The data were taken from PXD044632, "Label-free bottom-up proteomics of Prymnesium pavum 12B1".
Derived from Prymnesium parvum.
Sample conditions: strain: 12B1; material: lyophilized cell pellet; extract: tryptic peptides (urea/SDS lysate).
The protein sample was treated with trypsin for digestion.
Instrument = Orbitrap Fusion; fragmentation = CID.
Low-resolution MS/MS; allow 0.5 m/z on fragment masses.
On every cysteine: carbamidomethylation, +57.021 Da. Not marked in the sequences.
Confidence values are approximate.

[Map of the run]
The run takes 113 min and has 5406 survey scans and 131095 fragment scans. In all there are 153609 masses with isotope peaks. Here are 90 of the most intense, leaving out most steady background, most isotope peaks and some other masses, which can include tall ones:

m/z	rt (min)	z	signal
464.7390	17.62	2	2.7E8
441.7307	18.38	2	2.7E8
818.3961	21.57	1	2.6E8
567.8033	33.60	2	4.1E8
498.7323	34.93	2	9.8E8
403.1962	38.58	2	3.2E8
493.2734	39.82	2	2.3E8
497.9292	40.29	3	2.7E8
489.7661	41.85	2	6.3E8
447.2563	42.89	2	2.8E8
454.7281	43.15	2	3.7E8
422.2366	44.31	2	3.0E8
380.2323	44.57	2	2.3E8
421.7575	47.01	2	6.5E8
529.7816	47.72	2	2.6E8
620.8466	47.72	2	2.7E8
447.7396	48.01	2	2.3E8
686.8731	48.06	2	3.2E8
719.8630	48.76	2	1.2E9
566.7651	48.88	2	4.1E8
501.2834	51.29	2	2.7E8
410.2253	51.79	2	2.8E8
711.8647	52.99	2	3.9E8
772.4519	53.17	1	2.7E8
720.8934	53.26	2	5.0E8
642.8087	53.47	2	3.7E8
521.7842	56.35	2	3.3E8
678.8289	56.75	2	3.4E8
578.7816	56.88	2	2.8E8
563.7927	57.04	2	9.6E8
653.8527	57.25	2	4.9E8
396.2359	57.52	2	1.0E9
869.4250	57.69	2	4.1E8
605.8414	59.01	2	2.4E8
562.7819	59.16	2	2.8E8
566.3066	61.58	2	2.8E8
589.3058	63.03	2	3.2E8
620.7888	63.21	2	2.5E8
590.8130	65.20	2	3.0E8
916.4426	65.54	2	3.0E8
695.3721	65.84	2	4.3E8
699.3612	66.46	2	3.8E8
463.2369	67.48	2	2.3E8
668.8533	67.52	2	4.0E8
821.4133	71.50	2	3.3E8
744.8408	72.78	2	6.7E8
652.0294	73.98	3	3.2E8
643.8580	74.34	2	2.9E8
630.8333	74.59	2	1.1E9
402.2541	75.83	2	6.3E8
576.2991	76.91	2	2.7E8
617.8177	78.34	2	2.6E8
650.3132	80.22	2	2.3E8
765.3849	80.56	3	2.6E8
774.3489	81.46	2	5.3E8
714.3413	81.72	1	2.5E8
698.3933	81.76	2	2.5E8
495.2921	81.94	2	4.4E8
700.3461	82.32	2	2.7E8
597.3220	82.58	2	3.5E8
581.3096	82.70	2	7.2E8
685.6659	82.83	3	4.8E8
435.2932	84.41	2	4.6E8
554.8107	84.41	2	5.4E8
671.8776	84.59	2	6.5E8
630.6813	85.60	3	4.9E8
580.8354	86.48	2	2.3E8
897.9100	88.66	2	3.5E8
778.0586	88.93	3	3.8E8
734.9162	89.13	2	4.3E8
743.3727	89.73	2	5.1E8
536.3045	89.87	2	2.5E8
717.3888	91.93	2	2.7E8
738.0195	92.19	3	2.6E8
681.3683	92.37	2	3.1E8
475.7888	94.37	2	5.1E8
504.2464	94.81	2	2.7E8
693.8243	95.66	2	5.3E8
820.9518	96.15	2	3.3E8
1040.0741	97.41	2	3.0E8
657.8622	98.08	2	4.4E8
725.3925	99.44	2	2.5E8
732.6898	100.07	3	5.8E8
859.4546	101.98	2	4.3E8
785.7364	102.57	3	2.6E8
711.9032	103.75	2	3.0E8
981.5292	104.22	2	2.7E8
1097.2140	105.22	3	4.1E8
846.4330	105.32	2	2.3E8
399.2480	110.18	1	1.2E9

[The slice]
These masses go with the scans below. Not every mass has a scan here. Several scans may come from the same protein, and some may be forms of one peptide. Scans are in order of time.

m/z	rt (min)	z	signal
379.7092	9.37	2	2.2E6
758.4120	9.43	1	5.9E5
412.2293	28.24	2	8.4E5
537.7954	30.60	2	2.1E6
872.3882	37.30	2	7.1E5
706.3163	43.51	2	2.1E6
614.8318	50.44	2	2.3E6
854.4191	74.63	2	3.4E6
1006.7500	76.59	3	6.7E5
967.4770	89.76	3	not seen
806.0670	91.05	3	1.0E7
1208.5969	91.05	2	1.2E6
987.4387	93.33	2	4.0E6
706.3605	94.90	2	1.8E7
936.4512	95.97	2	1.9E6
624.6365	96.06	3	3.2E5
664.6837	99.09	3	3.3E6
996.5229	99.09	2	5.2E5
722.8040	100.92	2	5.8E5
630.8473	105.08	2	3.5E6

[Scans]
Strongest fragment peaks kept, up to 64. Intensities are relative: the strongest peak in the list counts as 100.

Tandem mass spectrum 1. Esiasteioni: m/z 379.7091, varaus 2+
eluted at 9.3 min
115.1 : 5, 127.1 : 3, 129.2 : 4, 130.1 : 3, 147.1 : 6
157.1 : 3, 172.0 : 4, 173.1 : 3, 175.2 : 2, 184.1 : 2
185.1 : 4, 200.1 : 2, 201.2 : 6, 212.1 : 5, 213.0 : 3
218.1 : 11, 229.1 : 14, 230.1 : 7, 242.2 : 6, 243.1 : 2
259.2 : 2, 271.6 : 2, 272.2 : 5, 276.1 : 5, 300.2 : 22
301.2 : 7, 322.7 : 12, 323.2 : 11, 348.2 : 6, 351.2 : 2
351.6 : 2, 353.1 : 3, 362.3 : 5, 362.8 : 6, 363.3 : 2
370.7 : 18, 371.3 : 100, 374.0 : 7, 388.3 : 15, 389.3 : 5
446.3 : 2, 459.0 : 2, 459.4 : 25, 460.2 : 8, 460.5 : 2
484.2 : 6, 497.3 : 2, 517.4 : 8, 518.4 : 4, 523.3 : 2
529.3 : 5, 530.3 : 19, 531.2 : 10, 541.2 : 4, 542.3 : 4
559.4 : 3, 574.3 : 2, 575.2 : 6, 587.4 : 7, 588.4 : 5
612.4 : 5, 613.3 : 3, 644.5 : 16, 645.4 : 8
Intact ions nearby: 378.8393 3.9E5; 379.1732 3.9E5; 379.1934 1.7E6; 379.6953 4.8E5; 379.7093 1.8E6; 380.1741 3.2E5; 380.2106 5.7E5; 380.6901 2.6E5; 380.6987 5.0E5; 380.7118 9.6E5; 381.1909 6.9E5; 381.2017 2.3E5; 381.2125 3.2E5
Fragment matches: 147.1 is y1, 218.1 is y2, 388.3 is y4, 459.4 is y5, 530.3 is y6, 587.4 is y7, 644.5 is y8, 322.7 is y8 2+, 115.1 is b2, 172.0 is b3, 229.1 is b4, 300.2 is b5, 541.2 is b8, 612.4 is b9, 129.2 is y1-H2O, 353.1 is b6-H2O, 523.3 is b8-H2O, 370.7 is prec-H2O 2+, 389.3 is y4 M+1, 460.2 is y5 M+1, 645.4 is y8 M+1
Putative peptide: GGGGAAGLAK
Confidence in the match: 0.99
From: Small EDRK-rich factor-like N-terminal domain-containing protein (AB1Y20_010621, A0AB34IRZ4)

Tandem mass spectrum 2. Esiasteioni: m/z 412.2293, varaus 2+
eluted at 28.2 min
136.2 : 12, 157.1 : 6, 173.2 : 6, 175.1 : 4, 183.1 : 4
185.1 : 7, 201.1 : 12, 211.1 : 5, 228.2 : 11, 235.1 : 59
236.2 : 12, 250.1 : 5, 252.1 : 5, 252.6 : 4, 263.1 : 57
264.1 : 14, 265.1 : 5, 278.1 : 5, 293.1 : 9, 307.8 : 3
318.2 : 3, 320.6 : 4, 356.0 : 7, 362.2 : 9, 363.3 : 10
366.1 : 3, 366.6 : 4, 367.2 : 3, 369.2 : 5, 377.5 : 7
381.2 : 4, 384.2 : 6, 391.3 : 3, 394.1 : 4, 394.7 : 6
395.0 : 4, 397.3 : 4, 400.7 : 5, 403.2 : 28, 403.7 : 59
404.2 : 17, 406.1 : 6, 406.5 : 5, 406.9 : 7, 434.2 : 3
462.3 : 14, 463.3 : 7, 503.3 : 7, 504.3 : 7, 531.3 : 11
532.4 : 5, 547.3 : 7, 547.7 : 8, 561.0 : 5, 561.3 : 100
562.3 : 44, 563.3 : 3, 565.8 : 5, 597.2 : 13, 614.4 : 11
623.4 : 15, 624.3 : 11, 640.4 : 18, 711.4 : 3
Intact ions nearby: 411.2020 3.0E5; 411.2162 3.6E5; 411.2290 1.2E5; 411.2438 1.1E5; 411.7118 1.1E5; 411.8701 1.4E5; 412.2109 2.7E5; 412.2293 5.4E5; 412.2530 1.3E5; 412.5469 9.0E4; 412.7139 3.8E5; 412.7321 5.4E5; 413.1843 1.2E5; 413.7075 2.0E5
Fragment matches: 363.3 is y3, 462.3 is y4, 561.3 is y5, 263.1 is b2, 362.2 is b3, 235.1 is a2, 403.2 is prec-H2O 2+
Putative peptide: YVVVTDK
Confidence in the match: 0.90
From: C2 domain-containing protein (AB1Y20_005025, A0AB34J307)

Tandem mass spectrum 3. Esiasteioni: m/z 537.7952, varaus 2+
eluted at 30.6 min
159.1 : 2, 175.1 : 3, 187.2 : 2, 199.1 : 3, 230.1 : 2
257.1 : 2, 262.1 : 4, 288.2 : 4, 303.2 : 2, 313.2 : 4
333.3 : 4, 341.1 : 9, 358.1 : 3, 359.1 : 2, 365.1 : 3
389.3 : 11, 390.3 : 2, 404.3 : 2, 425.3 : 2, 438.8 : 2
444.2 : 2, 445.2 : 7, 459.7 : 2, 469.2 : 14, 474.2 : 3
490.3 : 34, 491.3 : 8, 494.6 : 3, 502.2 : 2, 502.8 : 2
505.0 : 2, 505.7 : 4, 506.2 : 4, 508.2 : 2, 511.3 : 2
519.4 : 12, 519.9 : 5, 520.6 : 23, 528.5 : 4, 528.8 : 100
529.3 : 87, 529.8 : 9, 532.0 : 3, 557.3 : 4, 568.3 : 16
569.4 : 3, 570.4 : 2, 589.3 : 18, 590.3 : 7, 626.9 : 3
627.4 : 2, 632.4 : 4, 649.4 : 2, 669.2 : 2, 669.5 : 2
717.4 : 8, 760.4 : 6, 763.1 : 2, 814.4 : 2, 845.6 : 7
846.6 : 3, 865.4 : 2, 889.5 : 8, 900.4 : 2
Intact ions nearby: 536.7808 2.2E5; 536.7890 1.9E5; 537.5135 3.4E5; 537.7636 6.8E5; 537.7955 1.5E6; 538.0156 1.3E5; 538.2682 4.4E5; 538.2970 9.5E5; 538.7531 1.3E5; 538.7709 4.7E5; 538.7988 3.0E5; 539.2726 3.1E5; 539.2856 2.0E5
Fragment matches: 175.1 is y1, 288.2 is y2, 389.3 is y3, 490.3 is y4, 589.3 is y5, 717.4 is y6, 845.6 is y8, 230.1 is b2, 358.1 is b4, 900.4 is b9, 341.1 is b4-NH3, 469.2 is b5-NH3, 568.3 is b6-NH3, 557.3 is a6, 528.8 is prec-H2O 2+, 390.3 is y3 M+1, 491.3 is y4 M+1, 569.4 is b6-NH3 M+1, 590.3 is y5 M+1, 846.6 is y8 M+1
Putative peptide: QTGAQVTTLR
Confidence in the match: 0.99
From: p-aminobenzoic acid synthase (AB1Y20_006223, A0AB34J4L0)

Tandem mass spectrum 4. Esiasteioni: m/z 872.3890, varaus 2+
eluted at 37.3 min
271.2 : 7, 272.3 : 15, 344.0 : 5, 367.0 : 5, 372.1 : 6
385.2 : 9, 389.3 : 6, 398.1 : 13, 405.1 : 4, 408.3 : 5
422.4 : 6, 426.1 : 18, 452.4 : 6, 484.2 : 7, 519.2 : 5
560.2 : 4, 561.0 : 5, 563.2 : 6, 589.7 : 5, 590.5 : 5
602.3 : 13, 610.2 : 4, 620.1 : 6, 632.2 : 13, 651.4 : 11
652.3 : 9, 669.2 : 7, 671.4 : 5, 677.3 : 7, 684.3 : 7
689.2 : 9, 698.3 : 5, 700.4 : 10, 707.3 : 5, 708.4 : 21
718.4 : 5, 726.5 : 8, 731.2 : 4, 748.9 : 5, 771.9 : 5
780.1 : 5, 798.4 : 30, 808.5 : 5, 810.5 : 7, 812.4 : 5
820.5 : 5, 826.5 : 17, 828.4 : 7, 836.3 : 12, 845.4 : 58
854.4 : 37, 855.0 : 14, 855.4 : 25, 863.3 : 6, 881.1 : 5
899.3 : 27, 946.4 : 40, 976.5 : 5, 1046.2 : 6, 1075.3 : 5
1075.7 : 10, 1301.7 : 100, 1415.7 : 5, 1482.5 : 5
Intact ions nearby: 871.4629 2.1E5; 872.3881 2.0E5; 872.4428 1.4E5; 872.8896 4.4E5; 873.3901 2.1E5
Fragment matches: 519.2 is y4, 677.3 is y6, 845.4 is y8, 946.4 is y9, 1075.7 is y10, 1301.7 is y12, 1415.7 is y13, 708.4 is y13 2+, 669.2 is b7, 798.4 is b8, 899.3 is b9, 1482.5 is b15, 828.4 is y8-NH3, 426.1 is b5-NH3, 651.4 is y12 2+ or b7-H2O
Putative peptide: GGDVNPEETPASAEQSR
Confidence in the match: 0.99
From: C2 domain-containing protein (AB1Y20_005025, A0AB34J307)

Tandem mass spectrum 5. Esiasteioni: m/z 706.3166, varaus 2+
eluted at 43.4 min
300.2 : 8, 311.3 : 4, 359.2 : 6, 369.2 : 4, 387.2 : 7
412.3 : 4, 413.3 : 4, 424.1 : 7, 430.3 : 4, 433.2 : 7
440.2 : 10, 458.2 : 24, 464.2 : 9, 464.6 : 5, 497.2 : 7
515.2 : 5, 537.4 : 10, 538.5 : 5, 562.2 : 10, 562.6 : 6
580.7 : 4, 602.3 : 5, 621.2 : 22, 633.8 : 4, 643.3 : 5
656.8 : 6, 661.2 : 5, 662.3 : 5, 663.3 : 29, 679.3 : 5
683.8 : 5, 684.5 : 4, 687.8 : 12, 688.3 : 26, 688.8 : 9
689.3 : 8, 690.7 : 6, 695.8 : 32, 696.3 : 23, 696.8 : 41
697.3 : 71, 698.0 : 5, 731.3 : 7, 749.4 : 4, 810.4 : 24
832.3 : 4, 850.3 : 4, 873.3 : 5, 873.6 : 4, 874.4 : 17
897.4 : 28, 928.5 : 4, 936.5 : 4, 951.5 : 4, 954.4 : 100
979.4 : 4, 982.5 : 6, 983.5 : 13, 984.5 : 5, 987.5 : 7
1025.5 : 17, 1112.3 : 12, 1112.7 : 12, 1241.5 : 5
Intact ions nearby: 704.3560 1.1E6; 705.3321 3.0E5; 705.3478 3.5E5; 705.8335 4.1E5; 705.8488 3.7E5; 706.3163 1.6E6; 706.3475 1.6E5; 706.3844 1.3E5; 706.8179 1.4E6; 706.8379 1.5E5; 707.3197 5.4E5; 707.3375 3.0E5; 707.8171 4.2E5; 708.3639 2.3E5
Fragment matches: 433.2 is y3, 562.2 is y4, 663.3 is y5, 810.4 is y6, 897.4 is y7, 954.4 is y8, 1025.5 is y9, 1112.7 is y10, 1241.5 is y11, 621.2 is y11 2+, 656.8 is y12 2+, 300.2 is b3, 387.2 is b4, 458.2 is b5, 515.2 is b6, 602.3 is b7, 749.4 is b8, 850.3 is b9, 979.4 is b10, 936.5 is y8-H2O, 369.2 is b4-H2O, 440.2 is b5-H2O, 497.2 is b6-H2O, 731.3 is b8-H2O, 832.3 is b9-H2O, 359.2 is a4, 430.3 is a5, 697.3 is prec-H2O 2+
Putative peptide: VAESAGSFTEEER
Confidence in the match: 0.99
From: p-aminobenzoic acid synthase (AB1Y20_006223, A0AB34J4L0)

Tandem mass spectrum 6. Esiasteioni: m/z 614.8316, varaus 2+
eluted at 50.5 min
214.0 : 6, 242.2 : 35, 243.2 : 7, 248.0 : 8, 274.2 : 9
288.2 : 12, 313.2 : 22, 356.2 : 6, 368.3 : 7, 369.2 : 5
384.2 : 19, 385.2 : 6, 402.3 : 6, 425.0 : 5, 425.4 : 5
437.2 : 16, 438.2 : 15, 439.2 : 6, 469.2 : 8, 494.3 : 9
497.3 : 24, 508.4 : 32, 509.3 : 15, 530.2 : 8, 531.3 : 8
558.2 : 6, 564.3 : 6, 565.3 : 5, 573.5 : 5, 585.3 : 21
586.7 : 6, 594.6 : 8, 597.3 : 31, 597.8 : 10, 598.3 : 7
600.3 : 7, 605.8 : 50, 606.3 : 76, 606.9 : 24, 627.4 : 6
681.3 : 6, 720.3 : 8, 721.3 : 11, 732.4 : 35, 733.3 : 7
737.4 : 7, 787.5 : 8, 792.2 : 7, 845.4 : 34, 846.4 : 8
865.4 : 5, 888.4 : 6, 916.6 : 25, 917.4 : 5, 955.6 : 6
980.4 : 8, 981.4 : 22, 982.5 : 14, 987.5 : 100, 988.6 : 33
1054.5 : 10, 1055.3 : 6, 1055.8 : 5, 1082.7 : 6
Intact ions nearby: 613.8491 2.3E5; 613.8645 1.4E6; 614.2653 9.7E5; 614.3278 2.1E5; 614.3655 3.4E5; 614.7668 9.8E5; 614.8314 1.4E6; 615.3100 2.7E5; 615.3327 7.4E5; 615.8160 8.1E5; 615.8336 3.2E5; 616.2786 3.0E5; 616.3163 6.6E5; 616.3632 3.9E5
Fragment matches: 288.2 is y2, 402.3 is y3, 531.3 is y4, 732.4 is y6, 845.4 is y7, 916.6 is y8, 987.5 is y9, 494.3 is y9 2+, 242.2 is b2, 313.2 is b3, 384.2 is b4, 497.3 is b5, 1054.5 is b10, 600.3 is y5-H2O, 681.3 is b7-NH3, 356.2 is a4, 606.3 is prec-H2O 2+, 733.3 is y6 M+1, 846.4 is y7 M+1, 917.4 is y8 M+1, 988.6 is y9 M+1, 1055.3 is b10 M+1
Putative peptide: IQAALNSENLR
Confidence in the match: 0.99
From: cGMP-dependent protein kinase (AB1Y20_001277, A0AB34K777)

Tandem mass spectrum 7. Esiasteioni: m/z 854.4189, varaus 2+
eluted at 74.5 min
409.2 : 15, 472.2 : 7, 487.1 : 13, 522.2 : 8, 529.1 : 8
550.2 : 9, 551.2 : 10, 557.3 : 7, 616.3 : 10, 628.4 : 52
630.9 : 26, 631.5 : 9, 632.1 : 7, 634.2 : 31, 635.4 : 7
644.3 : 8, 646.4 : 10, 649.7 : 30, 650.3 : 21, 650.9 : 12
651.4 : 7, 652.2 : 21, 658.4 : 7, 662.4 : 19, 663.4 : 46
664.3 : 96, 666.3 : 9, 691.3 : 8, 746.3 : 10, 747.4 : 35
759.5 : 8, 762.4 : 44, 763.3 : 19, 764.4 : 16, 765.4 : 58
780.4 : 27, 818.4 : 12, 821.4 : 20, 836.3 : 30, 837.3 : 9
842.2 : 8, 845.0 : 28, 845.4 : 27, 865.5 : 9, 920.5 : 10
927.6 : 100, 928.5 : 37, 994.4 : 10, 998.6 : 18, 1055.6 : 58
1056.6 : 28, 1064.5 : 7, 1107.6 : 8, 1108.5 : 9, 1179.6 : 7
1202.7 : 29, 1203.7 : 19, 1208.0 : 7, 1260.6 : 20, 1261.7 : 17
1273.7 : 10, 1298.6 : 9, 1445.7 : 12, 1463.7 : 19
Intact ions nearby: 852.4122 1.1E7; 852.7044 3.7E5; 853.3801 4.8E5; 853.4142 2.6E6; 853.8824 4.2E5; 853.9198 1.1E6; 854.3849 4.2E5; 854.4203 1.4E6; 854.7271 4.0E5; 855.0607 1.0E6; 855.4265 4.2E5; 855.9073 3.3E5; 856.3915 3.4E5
Fragment matches: 472.2 is y4, 658.4 is y6, 759.5 is y7, 927.6 is y9, 998.6 is y10, 1055.6 is y11, 1202.7 is y12, 1273.7 is y13, 652.2 is b7, 780.4 is b9, 1463.7 is b16, 628.4 is y13-H2O 2+, 487.1 is b6-H2O, 634.2 is b7-H2O, 691.3 is b8-H2O, 762.4 is b9-H2O, 1445.7 is b16-H2O, 920.5 is a11, 1108.5 is a13, 845.0 is prec-H2O 2+, 635.4 is b7-H2O M+1, 763.3 is b9-H2O M+1, 928.5 is y9 M+1, 1056.6 is y11 M+1, 1203.7 is y12 M+1
Putative peptide: MSGGTAFGAPATSVEVPK picked at isotope +1
Confidence in the match: 0.99
From: EF-hand domain-containing protein 1 (AB1Y20_007669, A0AB34IVV9)

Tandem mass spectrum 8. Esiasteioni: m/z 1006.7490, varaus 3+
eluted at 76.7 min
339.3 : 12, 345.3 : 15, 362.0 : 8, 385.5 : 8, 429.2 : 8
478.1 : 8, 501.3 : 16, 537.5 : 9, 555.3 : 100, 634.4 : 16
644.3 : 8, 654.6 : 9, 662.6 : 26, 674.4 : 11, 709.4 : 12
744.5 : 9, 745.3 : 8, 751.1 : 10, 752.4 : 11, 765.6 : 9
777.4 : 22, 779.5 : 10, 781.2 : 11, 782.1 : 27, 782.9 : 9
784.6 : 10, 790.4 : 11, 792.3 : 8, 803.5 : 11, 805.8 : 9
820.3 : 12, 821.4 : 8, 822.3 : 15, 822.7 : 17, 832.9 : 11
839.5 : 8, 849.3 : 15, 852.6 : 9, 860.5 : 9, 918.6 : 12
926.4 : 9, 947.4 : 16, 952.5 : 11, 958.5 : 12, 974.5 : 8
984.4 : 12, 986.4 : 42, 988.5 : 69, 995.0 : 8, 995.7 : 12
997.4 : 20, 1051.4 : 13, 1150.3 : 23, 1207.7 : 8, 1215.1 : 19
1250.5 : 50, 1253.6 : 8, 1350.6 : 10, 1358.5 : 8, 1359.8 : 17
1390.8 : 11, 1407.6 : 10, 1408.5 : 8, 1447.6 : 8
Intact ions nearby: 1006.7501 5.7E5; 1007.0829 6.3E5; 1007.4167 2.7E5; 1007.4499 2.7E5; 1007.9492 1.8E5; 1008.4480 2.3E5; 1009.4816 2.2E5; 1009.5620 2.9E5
Fragment matches: 777.4 is y14 2+, 1215.1 is y21 2+, 1250.5 is y22 2+, 1350.6 is y24 2+, 1407.6 is y25 2+, 782.1 is b14 2+, 1358.5 is b25 2+, 429.2 is y4-NH3, 822.3 is y8-NH3, 501.3 is b5-H2O, 1447.6 is b13-H2O, 839.5 is y8 or b15 2+
Putative peptide: GFNSIAEDDEEEEPDEFPEGQAHAAER
Confidence in the match: 0.90
From: cGMP-dependent protein kinase (AB1Y20_001277, A0AB34K777)

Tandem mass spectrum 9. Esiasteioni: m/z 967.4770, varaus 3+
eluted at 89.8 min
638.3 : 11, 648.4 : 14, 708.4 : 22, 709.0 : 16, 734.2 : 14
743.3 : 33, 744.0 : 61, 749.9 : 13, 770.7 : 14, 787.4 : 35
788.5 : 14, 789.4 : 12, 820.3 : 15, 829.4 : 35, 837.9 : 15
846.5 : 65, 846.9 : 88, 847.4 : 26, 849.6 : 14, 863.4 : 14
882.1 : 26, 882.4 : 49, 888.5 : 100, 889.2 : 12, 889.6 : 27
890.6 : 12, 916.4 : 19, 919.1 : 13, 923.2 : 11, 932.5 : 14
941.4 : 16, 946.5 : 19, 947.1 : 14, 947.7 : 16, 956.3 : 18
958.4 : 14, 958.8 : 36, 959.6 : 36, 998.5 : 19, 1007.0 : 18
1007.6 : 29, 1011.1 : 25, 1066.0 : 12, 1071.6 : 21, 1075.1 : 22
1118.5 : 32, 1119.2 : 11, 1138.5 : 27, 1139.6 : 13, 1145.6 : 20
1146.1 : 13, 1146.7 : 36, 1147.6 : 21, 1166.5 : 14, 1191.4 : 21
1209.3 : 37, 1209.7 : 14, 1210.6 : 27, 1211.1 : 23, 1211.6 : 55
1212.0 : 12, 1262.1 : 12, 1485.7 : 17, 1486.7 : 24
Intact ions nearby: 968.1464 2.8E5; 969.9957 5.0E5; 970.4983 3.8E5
Fragment matches: 888.5 is y8, 959.6 is y9, 1145.6 is y11, 846.9 is y17 2+, 882.4 is y18 2+, 946.5 is y19 2+, 1118.5 is y22 2+, 1211.6 is y23 2+, 1262.1 is y24 2+, 1138.5 is b10, 1209.3 is b11, 1007.0 is b20 2+, 863.4 is b8-H2O, 709.0 is b14-H2O 2+, 734.2 is y14 2+ or y6, 1075.1 is y21 2+ or b22-H2O 2+, 1139.6 is b10 M+1
Putative peptide: GASYTWSQQEAPGAHALSVAPGYVTVPR
Confidence in the match: 0.90
From: Uncharacterized protein (AB1Y20_005094, A0AB34J5A3)

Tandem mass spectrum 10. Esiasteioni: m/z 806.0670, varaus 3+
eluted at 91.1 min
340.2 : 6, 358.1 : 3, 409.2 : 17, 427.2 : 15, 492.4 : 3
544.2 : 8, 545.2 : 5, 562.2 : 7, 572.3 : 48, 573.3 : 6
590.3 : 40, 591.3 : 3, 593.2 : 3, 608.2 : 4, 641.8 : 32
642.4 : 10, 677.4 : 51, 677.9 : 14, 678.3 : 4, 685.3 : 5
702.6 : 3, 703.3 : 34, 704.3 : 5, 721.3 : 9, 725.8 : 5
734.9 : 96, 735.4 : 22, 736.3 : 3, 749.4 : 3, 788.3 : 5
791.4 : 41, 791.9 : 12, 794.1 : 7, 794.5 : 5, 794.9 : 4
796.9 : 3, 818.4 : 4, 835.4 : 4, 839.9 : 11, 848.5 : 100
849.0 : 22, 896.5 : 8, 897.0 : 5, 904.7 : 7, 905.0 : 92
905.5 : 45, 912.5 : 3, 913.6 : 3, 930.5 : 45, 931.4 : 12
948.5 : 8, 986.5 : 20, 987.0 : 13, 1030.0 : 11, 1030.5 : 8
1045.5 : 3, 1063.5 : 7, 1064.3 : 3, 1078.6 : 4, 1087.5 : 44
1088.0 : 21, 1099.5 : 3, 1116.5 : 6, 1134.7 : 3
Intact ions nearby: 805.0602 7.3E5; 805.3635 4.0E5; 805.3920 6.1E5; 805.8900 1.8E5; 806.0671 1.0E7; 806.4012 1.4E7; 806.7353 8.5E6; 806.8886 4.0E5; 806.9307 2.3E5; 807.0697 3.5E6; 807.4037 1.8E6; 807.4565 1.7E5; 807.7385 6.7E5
Fragment matches: 641.8 is y11 2+, 677.4 is y12 2+, 734.9 is y13 2+, 791.4 is y14 2+, 848.5 is y15 2+, 905.0 is y16 2+, 986.5 is y17 2+, 1030.0 is y18 2+, 1087.5 is y19 2+, 358.1 is b3, 608.2 is b5, 721.3 is b6, 835.4 is b7, 948.5 is b8, 1063.5 is b9, 1134.7 is b10, 340.2 is b3-H2O, 427.2 is b4-H2O, 590.3 is b5-H2O, 703.3 is b6-H2O, 818.4 is b7-NH3, 930.5 is b8-H2O, 1045.5 is b9-H2O, 1116.5 is b10-H2O, 591.3 is b5-H2O M+1, 704.3 is b6-H2O M+1, 931.4 is b8-H2O M+1, 1064.3 is b9 M+1
Putative peptide: ELDSYLNIDAPTTHTTQLIDR
Confidence in the match: 0.99
From: EF-hand domain-containing protein 1 (AB1Y20_007669, A0AB34IVV9)

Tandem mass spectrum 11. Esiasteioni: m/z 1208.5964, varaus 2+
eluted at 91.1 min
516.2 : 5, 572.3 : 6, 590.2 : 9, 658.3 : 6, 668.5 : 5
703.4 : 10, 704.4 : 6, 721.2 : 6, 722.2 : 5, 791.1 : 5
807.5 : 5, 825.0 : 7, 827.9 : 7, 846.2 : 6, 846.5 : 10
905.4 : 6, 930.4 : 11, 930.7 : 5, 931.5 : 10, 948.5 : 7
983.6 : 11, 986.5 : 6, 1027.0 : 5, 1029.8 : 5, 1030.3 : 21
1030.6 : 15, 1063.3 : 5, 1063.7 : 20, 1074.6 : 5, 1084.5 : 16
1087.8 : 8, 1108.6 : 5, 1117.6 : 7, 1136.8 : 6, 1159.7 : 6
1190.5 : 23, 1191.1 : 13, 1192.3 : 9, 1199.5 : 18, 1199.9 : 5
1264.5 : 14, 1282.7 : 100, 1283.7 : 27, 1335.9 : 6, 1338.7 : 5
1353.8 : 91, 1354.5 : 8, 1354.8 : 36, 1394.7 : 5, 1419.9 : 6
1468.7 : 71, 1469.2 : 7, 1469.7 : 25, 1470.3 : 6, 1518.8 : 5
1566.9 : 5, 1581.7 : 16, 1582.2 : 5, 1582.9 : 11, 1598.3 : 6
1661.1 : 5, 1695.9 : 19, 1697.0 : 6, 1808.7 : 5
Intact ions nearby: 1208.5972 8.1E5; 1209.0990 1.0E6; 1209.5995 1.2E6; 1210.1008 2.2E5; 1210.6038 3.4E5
The same neutral mass as scan 10, in a different charge state and at about the same time. Recurring here: that scan's b8, b9, y17 2+, y18 2+ and y19 2+.
Fragment matches: 516.2 is y4, 846.5 is y7, 983.6 is y8, 1084.5 is y9, 1282.7 is y11, 1353.8 is y12, 1468.7 is y13, 1581.7 is y14, 1695.9 is y15, 986.5 is y17 2+, 1030.3 is y18 2+, 1087.8 is y19 2+, 948.5 is b8, 1063.7 is b9, 590.2 is b5-H2O, 703.4 is b6-H2O, 930.4 is b8-H2O, 1117.6 is b10-NH3, 807.5 is a7, 1199.5 is prec-H2O 2+, 704.4 is b6-H2O M+1, 1283.7 is y11 M+1, 1697.0 is y15 M+1
Putative peptide: ELDSYLNIDAPTTHTTQLIDR
Confidence in the match: 0.99
From: EF-hand domain-containing protein 1 (AB1Y20_007669, A0AB34IVV9)

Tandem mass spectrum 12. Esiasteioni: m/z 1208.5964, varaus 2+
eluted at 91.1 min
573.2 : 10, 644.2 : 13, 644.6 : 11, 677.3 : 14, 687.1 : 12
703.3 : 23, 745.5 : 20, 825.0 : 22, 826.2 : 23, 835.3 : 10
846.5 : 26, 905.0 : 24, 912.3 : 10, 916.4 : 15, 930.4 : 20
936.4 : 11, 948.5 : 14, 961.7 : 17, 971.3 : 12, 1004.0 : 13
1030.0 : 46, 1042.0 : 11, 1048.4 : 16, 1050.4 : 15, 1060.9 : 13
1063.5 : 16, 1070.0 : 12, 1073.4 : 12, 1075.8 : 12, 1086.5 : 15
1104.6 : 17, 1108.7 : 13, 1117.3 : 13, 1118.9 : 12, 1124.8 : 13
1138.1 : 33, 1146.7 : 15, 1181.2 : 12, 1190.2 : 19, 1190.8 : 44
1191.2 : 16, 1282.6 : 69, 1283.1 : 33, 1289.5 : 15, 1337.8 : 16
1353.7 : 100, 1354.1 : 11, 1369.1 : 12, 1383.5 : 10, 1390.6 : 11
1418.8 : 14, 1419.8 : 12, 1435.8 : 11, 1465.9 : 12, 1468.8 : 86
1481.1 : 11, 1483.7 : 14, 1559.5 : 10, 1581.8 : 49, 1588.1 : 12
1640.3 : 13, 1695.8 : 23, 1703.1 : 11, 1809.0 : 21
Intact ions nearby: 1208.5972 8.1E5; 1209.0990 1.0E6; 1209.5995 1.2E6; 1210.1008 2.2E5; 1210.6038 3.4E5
Same precursor as scan 11 and at about the same time. Recurring here: scan 11's b9, y7, y11, y12, y13, y14, y15 and y18 2+.
Fragment matches: 644.2 is y5, 745.5 is y6, 846.5 is y7, 1282.6 is y11, 1353.7 is y12, 1468.8 is y13, 1581.8 is y14, 1695.8 is y15, 1809.0 is y16, 905.0 is y16 2+, 1030.0 is y18 2+, 835.3 is b7, 948.5 is b8, 1063.5 is b9, 703.3 is b6-H2O, 930.4 is b8-H2O
Putative peptide: ELDSYLNIDAPTTHTTQLIDR
Confidence in the match: 0.99
From: EF-hand domain-containing protein 1 (AB1Y20_007669, A0AB34IVV9)

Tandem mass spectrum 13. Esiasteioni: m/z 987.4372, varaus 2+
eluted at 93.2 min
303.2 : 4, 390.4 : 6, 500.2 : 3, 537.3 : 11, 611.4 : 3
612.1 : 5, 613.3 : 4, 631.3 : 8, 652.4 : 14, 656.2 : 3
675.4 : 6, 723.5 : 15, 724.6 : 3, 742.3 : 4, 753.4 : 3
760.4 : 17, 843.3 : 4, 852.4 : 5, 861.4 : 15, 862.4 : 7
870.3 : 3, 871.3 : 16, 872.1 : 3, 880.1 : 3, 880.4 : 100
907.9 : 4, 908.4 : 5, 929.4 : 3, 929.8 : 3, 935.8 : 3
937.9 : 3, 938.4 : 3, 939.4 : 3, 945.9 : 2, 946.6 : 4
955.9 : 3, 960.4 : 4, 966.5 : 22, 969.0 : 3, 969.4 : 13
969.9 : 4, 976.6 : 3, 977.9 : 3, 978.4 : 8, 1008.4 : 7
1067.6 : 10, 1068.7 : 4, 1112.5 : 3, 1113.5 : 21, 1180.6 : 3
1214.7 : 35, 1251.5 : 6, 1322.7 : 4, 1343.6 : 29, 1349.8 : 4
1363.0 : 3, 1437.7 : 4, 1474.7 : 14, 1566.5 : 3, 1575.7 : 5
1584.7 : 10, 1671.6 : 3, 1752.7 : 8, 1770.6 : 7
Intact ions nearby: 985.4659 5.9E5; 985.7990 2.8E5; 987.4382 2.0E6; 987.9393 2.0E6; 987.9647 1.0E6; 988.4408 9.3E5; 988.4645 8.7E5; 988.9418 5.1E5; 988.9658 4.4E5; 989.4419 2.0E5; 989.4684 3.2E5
Fragment matches: 303.2 is y3, 390.4 is y4, 537.3 is y5, 652.4 is y6, 723.5 is y7, 852.4 is y8, 966.5 is y9, 1113.5 is y10, 1214.7 is y11, 1343.6 is y12, 1474.7 is y13, 1575.7 is y14, 880.4 is y16 2+, 937.9 is y17 2+, 500.2 is b5, 631.3 is b6, 760.4 is b7, 861.4 is b8, 1008.4 is b9, 1251.5 is b11, 1322.7 is b12, 1437.7 is b13, 1584.7 is b14, 1671.6 is b15, 1770.6 is b16, 871.3 is y16-H2O 2+, 742.3 is b7-H2O, 843.3 is b8-H2O, 1752.7 is b16-H2O, 978.4 is prec-H2O 2+, 724.6 is y7 M+1, 862.4 is b8 M+1
Putative peptide: VDPSTMETFNEADFSVGK
Confidence in the match: 0.99
From: EF-hand domain-containing protein 1 (AB1Y20_007669, A0AB34IVV9)

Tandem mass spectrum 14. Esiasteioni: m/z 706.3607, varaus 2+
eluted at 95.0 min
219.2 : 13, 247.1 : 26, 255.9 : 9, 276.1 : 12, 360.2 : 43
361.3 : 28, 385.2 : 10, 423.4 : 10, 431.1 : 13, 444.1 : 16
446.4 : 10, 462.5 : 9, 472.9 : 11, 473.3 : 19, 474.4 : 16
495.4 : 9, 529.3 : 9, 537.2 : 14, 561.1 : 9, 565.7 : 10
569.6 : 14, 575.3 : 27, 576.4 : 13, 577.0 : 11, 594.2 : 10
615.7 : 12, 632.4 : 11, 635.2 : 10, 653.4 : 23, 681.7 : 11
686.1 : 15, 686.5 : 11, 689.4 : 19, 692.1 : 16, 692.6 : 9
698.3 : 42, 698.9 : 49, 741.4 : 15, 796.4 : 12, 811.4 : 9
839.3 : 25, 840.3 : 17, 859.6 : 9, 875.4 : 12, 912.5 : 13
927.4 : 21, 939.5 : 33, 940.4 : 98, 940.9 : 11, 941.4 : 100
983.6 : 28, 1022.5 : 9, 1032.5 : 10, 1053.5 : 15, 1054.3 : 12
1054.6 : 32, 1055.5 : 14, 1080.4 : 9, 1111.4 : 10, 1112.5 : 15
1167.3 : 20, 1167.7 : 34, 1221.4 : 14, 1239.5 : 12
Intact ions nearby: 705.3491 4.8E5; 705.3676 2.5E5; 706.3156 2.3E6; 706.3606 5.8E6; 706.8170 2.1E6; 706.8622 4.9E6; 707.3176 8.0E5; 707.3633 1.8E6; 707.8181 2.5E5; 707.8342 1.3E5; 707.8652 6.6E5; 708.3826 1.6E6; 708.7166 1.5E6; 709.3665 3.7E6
Fragment matches: 276.1 is y2, 423.4 is y3, 537.2 is y4, 939.5 is y8, 247.1 is b2, 360.2 is b3, 473.3 is b4, 689.4 is b6, 875.4 is b8, 219.2 is a2, 698.3 is prec-NH3 2+
Putative peptide: VFLITDADNFTR
Confidence in the match: 0.99
From: EF-hand domain-containing protein 1 (AB1Y20_007669, A0AB34IVV9)

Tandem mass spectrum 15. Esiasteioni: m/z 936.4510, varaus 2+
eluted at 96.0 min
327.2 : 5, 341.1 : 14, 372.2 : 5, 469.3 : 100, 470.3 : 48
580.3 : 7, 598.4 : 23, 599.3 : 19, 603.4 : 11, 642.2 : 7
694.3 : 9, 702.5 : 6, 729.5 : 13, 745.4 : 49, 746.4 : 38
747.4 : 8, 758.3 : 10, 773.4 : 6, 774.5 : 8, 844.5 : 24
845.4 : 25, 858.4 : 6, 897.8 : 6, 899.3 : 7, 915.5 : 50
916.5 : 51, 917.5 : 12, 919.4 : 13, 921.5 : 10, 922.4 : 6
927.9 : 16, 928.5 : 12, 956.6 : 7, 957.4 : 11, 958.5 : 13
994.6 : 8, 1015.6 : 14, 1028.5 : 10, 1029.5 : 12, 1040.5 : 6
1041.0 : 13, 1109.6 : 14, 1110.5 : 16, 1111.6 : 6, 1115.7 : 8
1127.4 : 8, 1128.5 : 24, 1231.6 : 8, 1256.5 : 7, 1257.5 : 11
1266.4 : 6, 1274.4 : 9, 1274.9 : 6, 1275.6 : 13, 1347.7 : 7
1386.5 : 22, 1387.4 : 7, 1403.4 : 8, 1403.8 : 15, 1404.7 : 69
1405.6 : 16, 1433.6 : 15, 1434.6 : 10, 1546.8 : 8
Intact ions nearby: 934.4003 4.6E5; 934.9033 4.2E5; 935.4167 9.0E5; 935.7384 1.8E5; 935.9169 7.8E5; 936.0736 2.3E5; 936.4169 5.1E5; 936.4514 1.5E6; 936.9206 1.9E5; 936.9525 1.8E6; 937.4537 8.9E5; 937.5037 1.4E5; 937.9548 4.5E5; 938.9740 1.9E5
Fragment matches: 372.2 is y3, 469.3 is y4, 598.4 is y5, 745.4 is y6, 844.5 is y7, 915.5 is y8, 1115.7 is y10, 773.4 is y14 2+, 327.2 is b2, 642.2 is b5, 858.4 is b7, 957.4 is b8, 1028.5 is b9, 1127.4 is b10, 580.3 is y5-H2O, 1109.6 is b10-H2O, 1256.5 is b11-H2O
Putative peptide: YYLSDDTVAVFEPPQK
Confidence in the match: 0.99
From: EF-hand domain-containing protein 1 (AB1Y20_007669, A0AB34IVV9)

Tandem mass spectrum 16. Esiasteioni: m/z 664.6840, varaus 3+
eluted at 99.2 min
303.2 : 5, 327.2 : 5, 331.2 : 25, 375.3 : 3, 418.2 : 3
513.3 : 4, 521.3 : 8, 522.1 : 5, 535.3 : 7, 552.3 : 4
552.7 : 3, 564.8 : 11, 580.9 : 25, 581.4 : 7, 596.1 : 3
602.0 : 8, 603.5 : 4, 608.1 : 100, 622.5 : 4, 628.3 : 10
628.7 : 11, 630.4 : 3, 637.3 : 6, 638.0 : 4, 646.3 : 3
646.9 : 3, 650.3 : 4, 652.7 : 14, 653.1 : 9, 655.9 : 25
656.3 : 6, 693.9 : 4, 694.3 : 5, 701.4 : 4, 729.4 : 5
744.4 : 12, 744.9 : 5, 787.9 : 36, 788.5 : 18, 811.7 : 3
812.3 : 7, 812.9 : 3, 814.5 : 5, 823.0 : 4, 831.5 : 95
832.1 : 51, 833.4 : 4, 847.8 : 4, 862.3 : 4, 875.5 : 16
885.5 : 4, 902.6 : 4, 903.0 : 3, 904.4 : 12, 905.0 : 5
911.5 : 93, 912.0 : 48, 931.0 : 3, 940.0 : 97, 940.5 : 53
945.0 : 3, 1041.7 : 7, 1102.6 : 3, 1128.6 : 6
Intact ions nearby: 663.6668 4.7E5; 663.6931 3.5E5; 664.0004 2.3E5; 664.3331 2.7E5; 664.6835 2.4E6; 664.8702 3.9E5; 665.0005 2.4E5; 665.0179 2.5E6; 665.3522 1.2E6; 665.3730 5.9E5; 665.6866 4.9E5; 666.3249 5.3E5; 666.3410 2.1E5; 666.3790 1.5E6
Fragment matches: 535.3 is y4, 650.3 is y5, 552.3 is y9 2+, 580.9 is y10 2+, 693.9 is y12 2+, 744.4 is y13 2+, 787.9 is y14 2+, 831.5 is y15 2+, 911.5 is y16 2+, 608.1 is y16 3+, 940.0 is y17 2+, 331.2 is b3, 418.2 is b4, 729.4 is b14 2+, 628.3 is y11-H2O 2+, 701.4 is b7-H2O, 814.5 is b8-H2O, 303.2 is a3
Putative peptide: LGCSSTLLGPDKLDQFLK
Confidence in the match: 0.99
From: EF-hand domain-containing protein 1 (AB1Y20_007669, A0AB34IVV9)

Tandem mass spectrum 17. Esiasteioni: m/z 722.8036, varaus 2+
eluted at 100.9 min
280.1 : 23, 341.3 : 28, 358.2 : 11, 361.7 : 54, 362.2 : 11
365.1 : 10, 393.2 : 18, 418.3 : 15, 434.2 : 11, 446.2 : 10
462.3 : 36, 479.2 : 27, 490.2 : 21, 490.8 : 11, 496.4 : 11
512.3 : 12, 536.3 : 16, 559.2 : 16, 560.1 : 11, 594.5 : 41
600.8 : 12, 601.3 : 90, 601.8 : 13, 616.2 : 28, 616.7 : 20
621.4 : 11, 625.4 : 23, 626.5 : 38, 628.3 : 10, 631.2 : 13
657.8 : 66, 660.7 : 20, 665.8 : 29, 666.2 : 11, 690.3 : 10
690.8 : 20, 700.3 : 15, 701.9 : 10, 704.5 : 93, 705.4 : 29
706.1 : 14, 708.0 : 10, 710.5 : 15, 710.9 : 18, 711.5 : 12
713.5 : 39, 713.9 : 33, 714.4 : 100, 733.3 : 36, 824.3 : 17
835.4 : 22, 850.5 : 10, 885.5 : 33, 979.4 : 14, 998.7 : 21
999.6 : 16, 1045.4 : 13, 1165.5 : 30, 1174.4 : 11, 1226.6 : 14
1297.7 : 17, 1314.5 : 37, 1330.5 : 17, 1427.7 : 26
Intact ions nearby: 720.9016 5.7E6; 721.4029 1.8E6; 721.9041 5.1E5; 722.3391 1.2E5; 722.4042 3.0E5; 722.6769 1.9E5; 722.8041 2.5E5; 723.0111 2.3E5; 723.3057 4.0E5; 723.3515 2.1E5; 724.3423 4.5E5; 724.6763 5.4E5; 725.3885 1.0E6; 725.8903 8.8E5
Fragment matches: 280.1 is y2, 393.2 is y3, 621.4 is y5, 885.5 is y7, 1045.4 is y8, 824.3 is b7, 1165.5 is b10, 713.5 is prec-H2O 2+
Putative peptide: DGNICYTDLLNM(+15.99)
Confidence in the match: 0.90
From: EF-hand domain-containing protein 1 (AB1Y20_007669, A0AB34IVV9)

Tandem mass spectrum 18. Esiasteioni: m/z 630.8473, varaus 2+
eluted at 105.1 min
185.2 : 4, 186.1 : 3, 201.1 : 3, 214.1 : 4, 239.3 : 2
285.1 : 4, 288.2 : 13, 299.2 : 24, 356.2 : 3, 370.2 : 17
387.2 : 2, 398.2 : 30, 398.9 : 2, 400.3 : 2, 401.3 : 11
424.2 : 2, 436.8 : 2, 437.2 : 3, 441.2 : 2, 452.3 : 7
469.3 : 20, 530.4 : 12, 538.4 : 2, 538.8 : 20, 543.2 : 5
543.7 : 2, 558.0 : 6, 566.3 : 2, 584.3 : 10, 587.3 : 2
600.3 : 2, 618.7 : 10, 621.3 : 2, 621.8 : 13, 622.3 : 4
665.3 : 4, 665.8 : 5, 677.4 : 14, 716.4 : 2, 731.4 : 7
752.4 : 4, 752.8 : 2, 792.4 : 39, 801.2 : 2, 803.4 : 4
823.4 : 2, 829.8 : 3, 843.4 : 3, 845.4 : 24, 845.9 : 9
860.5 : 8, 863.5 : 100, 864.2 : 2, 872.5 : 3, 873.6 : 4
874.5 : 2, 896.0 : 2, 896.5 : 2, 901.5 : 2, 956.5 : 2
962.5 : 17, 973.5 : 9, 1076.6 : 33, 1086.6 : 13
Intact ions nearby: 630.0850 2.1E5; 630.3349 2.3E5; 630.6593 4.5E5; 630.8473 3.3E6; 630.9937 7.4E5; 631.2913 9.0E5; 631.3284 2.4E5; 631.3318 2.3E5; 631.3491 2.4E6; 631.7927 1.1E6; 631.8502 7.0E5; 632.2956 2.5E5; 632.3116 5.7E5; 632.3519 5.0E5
Fragment matches: 288.2 is y2, 401.3 is y3, 530.4 is y4, 677.4 is y5, 792.4 is y6, 863.5 is y7, 962.5 is y8, 1076.6 is y9, 538.8 is y9 2+, 185.2 is b2, 299.2 is b3, 398.2 is b4, 469.3 is b5, 584.3 is b6, 731.4 is b7, 860.5 is b8, 973.5 is b9, 1086.6 is b10, 845.4 is y7-H2O, 452.3 is b5-NH3, 566.3 is b6-H2O, 843.4 is b8-NH3, 956.5 is b9-NH3, 370.2 is a4, 621.8 is prec-H2O 2+
Putative peptide: AINVADFELLR
Confidence in the match: 0.99
From: Small EDRK-rich factor-like N-terminal domain-containing protein (AB1Y20_010621, A0AB34IRZ4)

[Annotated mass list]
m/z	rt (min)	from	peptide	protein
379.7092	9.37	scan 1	GGGGAAGLAK	Small EDRK-rich factor-like N-terminal domain-containing protein (A0AB34IRZ4)
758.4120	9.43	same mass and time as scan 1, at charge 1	GGGGAAGLAK	Small EDRK-rich factor-like N-terminal domain-containing protein (A0AB34IRZ4)
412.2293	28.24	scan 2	YVVVTDK	C2 domain-containing protein (A0AB34J307)
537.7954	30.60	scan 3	QTGAQVTTLR	p-aminobenzoic acid synthase (A0AB34J4L0)
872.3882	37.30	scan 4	GGDVNPEETPASAEQSR	C2 domain-containing protein (A0AB34J307)
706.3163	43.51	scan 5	VAESAGSFTEEER	p-aminobenzoic acid synthase (A0AB34J4L0)
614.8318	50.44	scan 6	IQAALNSENLR	cGMP-dependent protein kinase (A0AB34K777)
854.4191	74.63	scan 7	MSGGTAFGAPATSVEVPK picked at isotope +1	EF-hand domain-containing protein 1 (A0AB34IVV9)
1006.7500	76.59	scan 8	GFNSIAEDDEEEEPDEFPEGQAHAAER	cGMP-dependent protein kinase (A0AB34K777)
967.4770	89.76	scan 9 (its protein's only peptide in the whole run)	GASYTWSQQEAPGAHALSVAPGYVTVPR	Uncharacterized protein (A0AB34J5A3) (rests on one peptide)
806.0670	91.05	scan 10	ELDSYLNIDAPTTHTTQLIDR	EF-hand domain-containing protein 1 (A0AB34IVV9)
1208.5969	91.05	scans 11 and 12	ELDSYLNIDAPTTHTTQLIDR	EF-hand domain-containing protein 1 (A0AB34IVV9)
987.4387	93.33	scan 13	VDPSTMETFNEADFSVGK	EF-hand domain-containing protein 1 (A0AB34IVV9)
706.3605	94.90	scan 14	VFLITDADNFTR	EF-hand domain-containing protein 1 (A0AB34IVV9)
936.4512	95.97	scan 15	YYLSDDTVAVFEPPQK	EF-hand domain-containing protein 1 (A0AB34IVV9)
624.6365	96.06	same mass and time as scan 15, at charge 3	YYLSDDTVAVFEPPQK	EF-hand domain-containing protein 1 (A0AB34IVV9)
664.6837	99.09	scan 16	LGCSSTLLGPDKLDQFLK	EF-hand domain-containing protein 1 (A0AB34IVV9)
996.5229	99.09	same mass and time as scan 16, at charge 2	LGCSSTLLGPDKLDQFLK	EF-hand domain-containing protein 1 (A0AB34IVV9)
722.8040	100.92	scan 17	DGNICYTDLLNM(+15.99)	EF-hand domain-containing protein 1 (A0AB34IVV9)
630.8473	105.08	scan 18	AINVADFELLR	Small EDRK-rich factor-like N-terminal domain-containing protein (A0AB34IRZ4)

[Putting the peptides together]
- Scans 1 and 18: 2 peptides of Small EDRK-rich factor-like N-terminal domain-containing protein (AB1Y20_010621, A0AB34IRZ4). These scans cover residues 26-35 and 241-251 of its 256 residues.
- Scans 2 and 4: 2 peptides of C2 domain-containing protein (AB1Y20_005025, A0AB34J307). These scans cover residues 113-129 and 527-533 of its 1873 residues.
- Scans 3 and 5: 2 peptides of p-aminobenzoic acid synthase (AB1Y20_006223, A0AB34J4L0). These scans cover residues 152-164 and 588-597 of its 759 residues.
- Scans 6 and 8: 2 peptides of cGMP-dependent protein kinase (AB1Y20_001277, A0AB34K777). These scans cover residues 342-352 and 596-622 of its 943 residues.
- Scans 7, 10, 11, 12, 13, 14, 15, 16 and 17: 7 peptides of EF-hand domain-containing protein 1 (AB1Y20_007669, A0AB34IVV9). These scans cover residues 62-79, 192-203, 259-276, 339-359, 363-380, 489-504 and 637-648 of its 648 residues.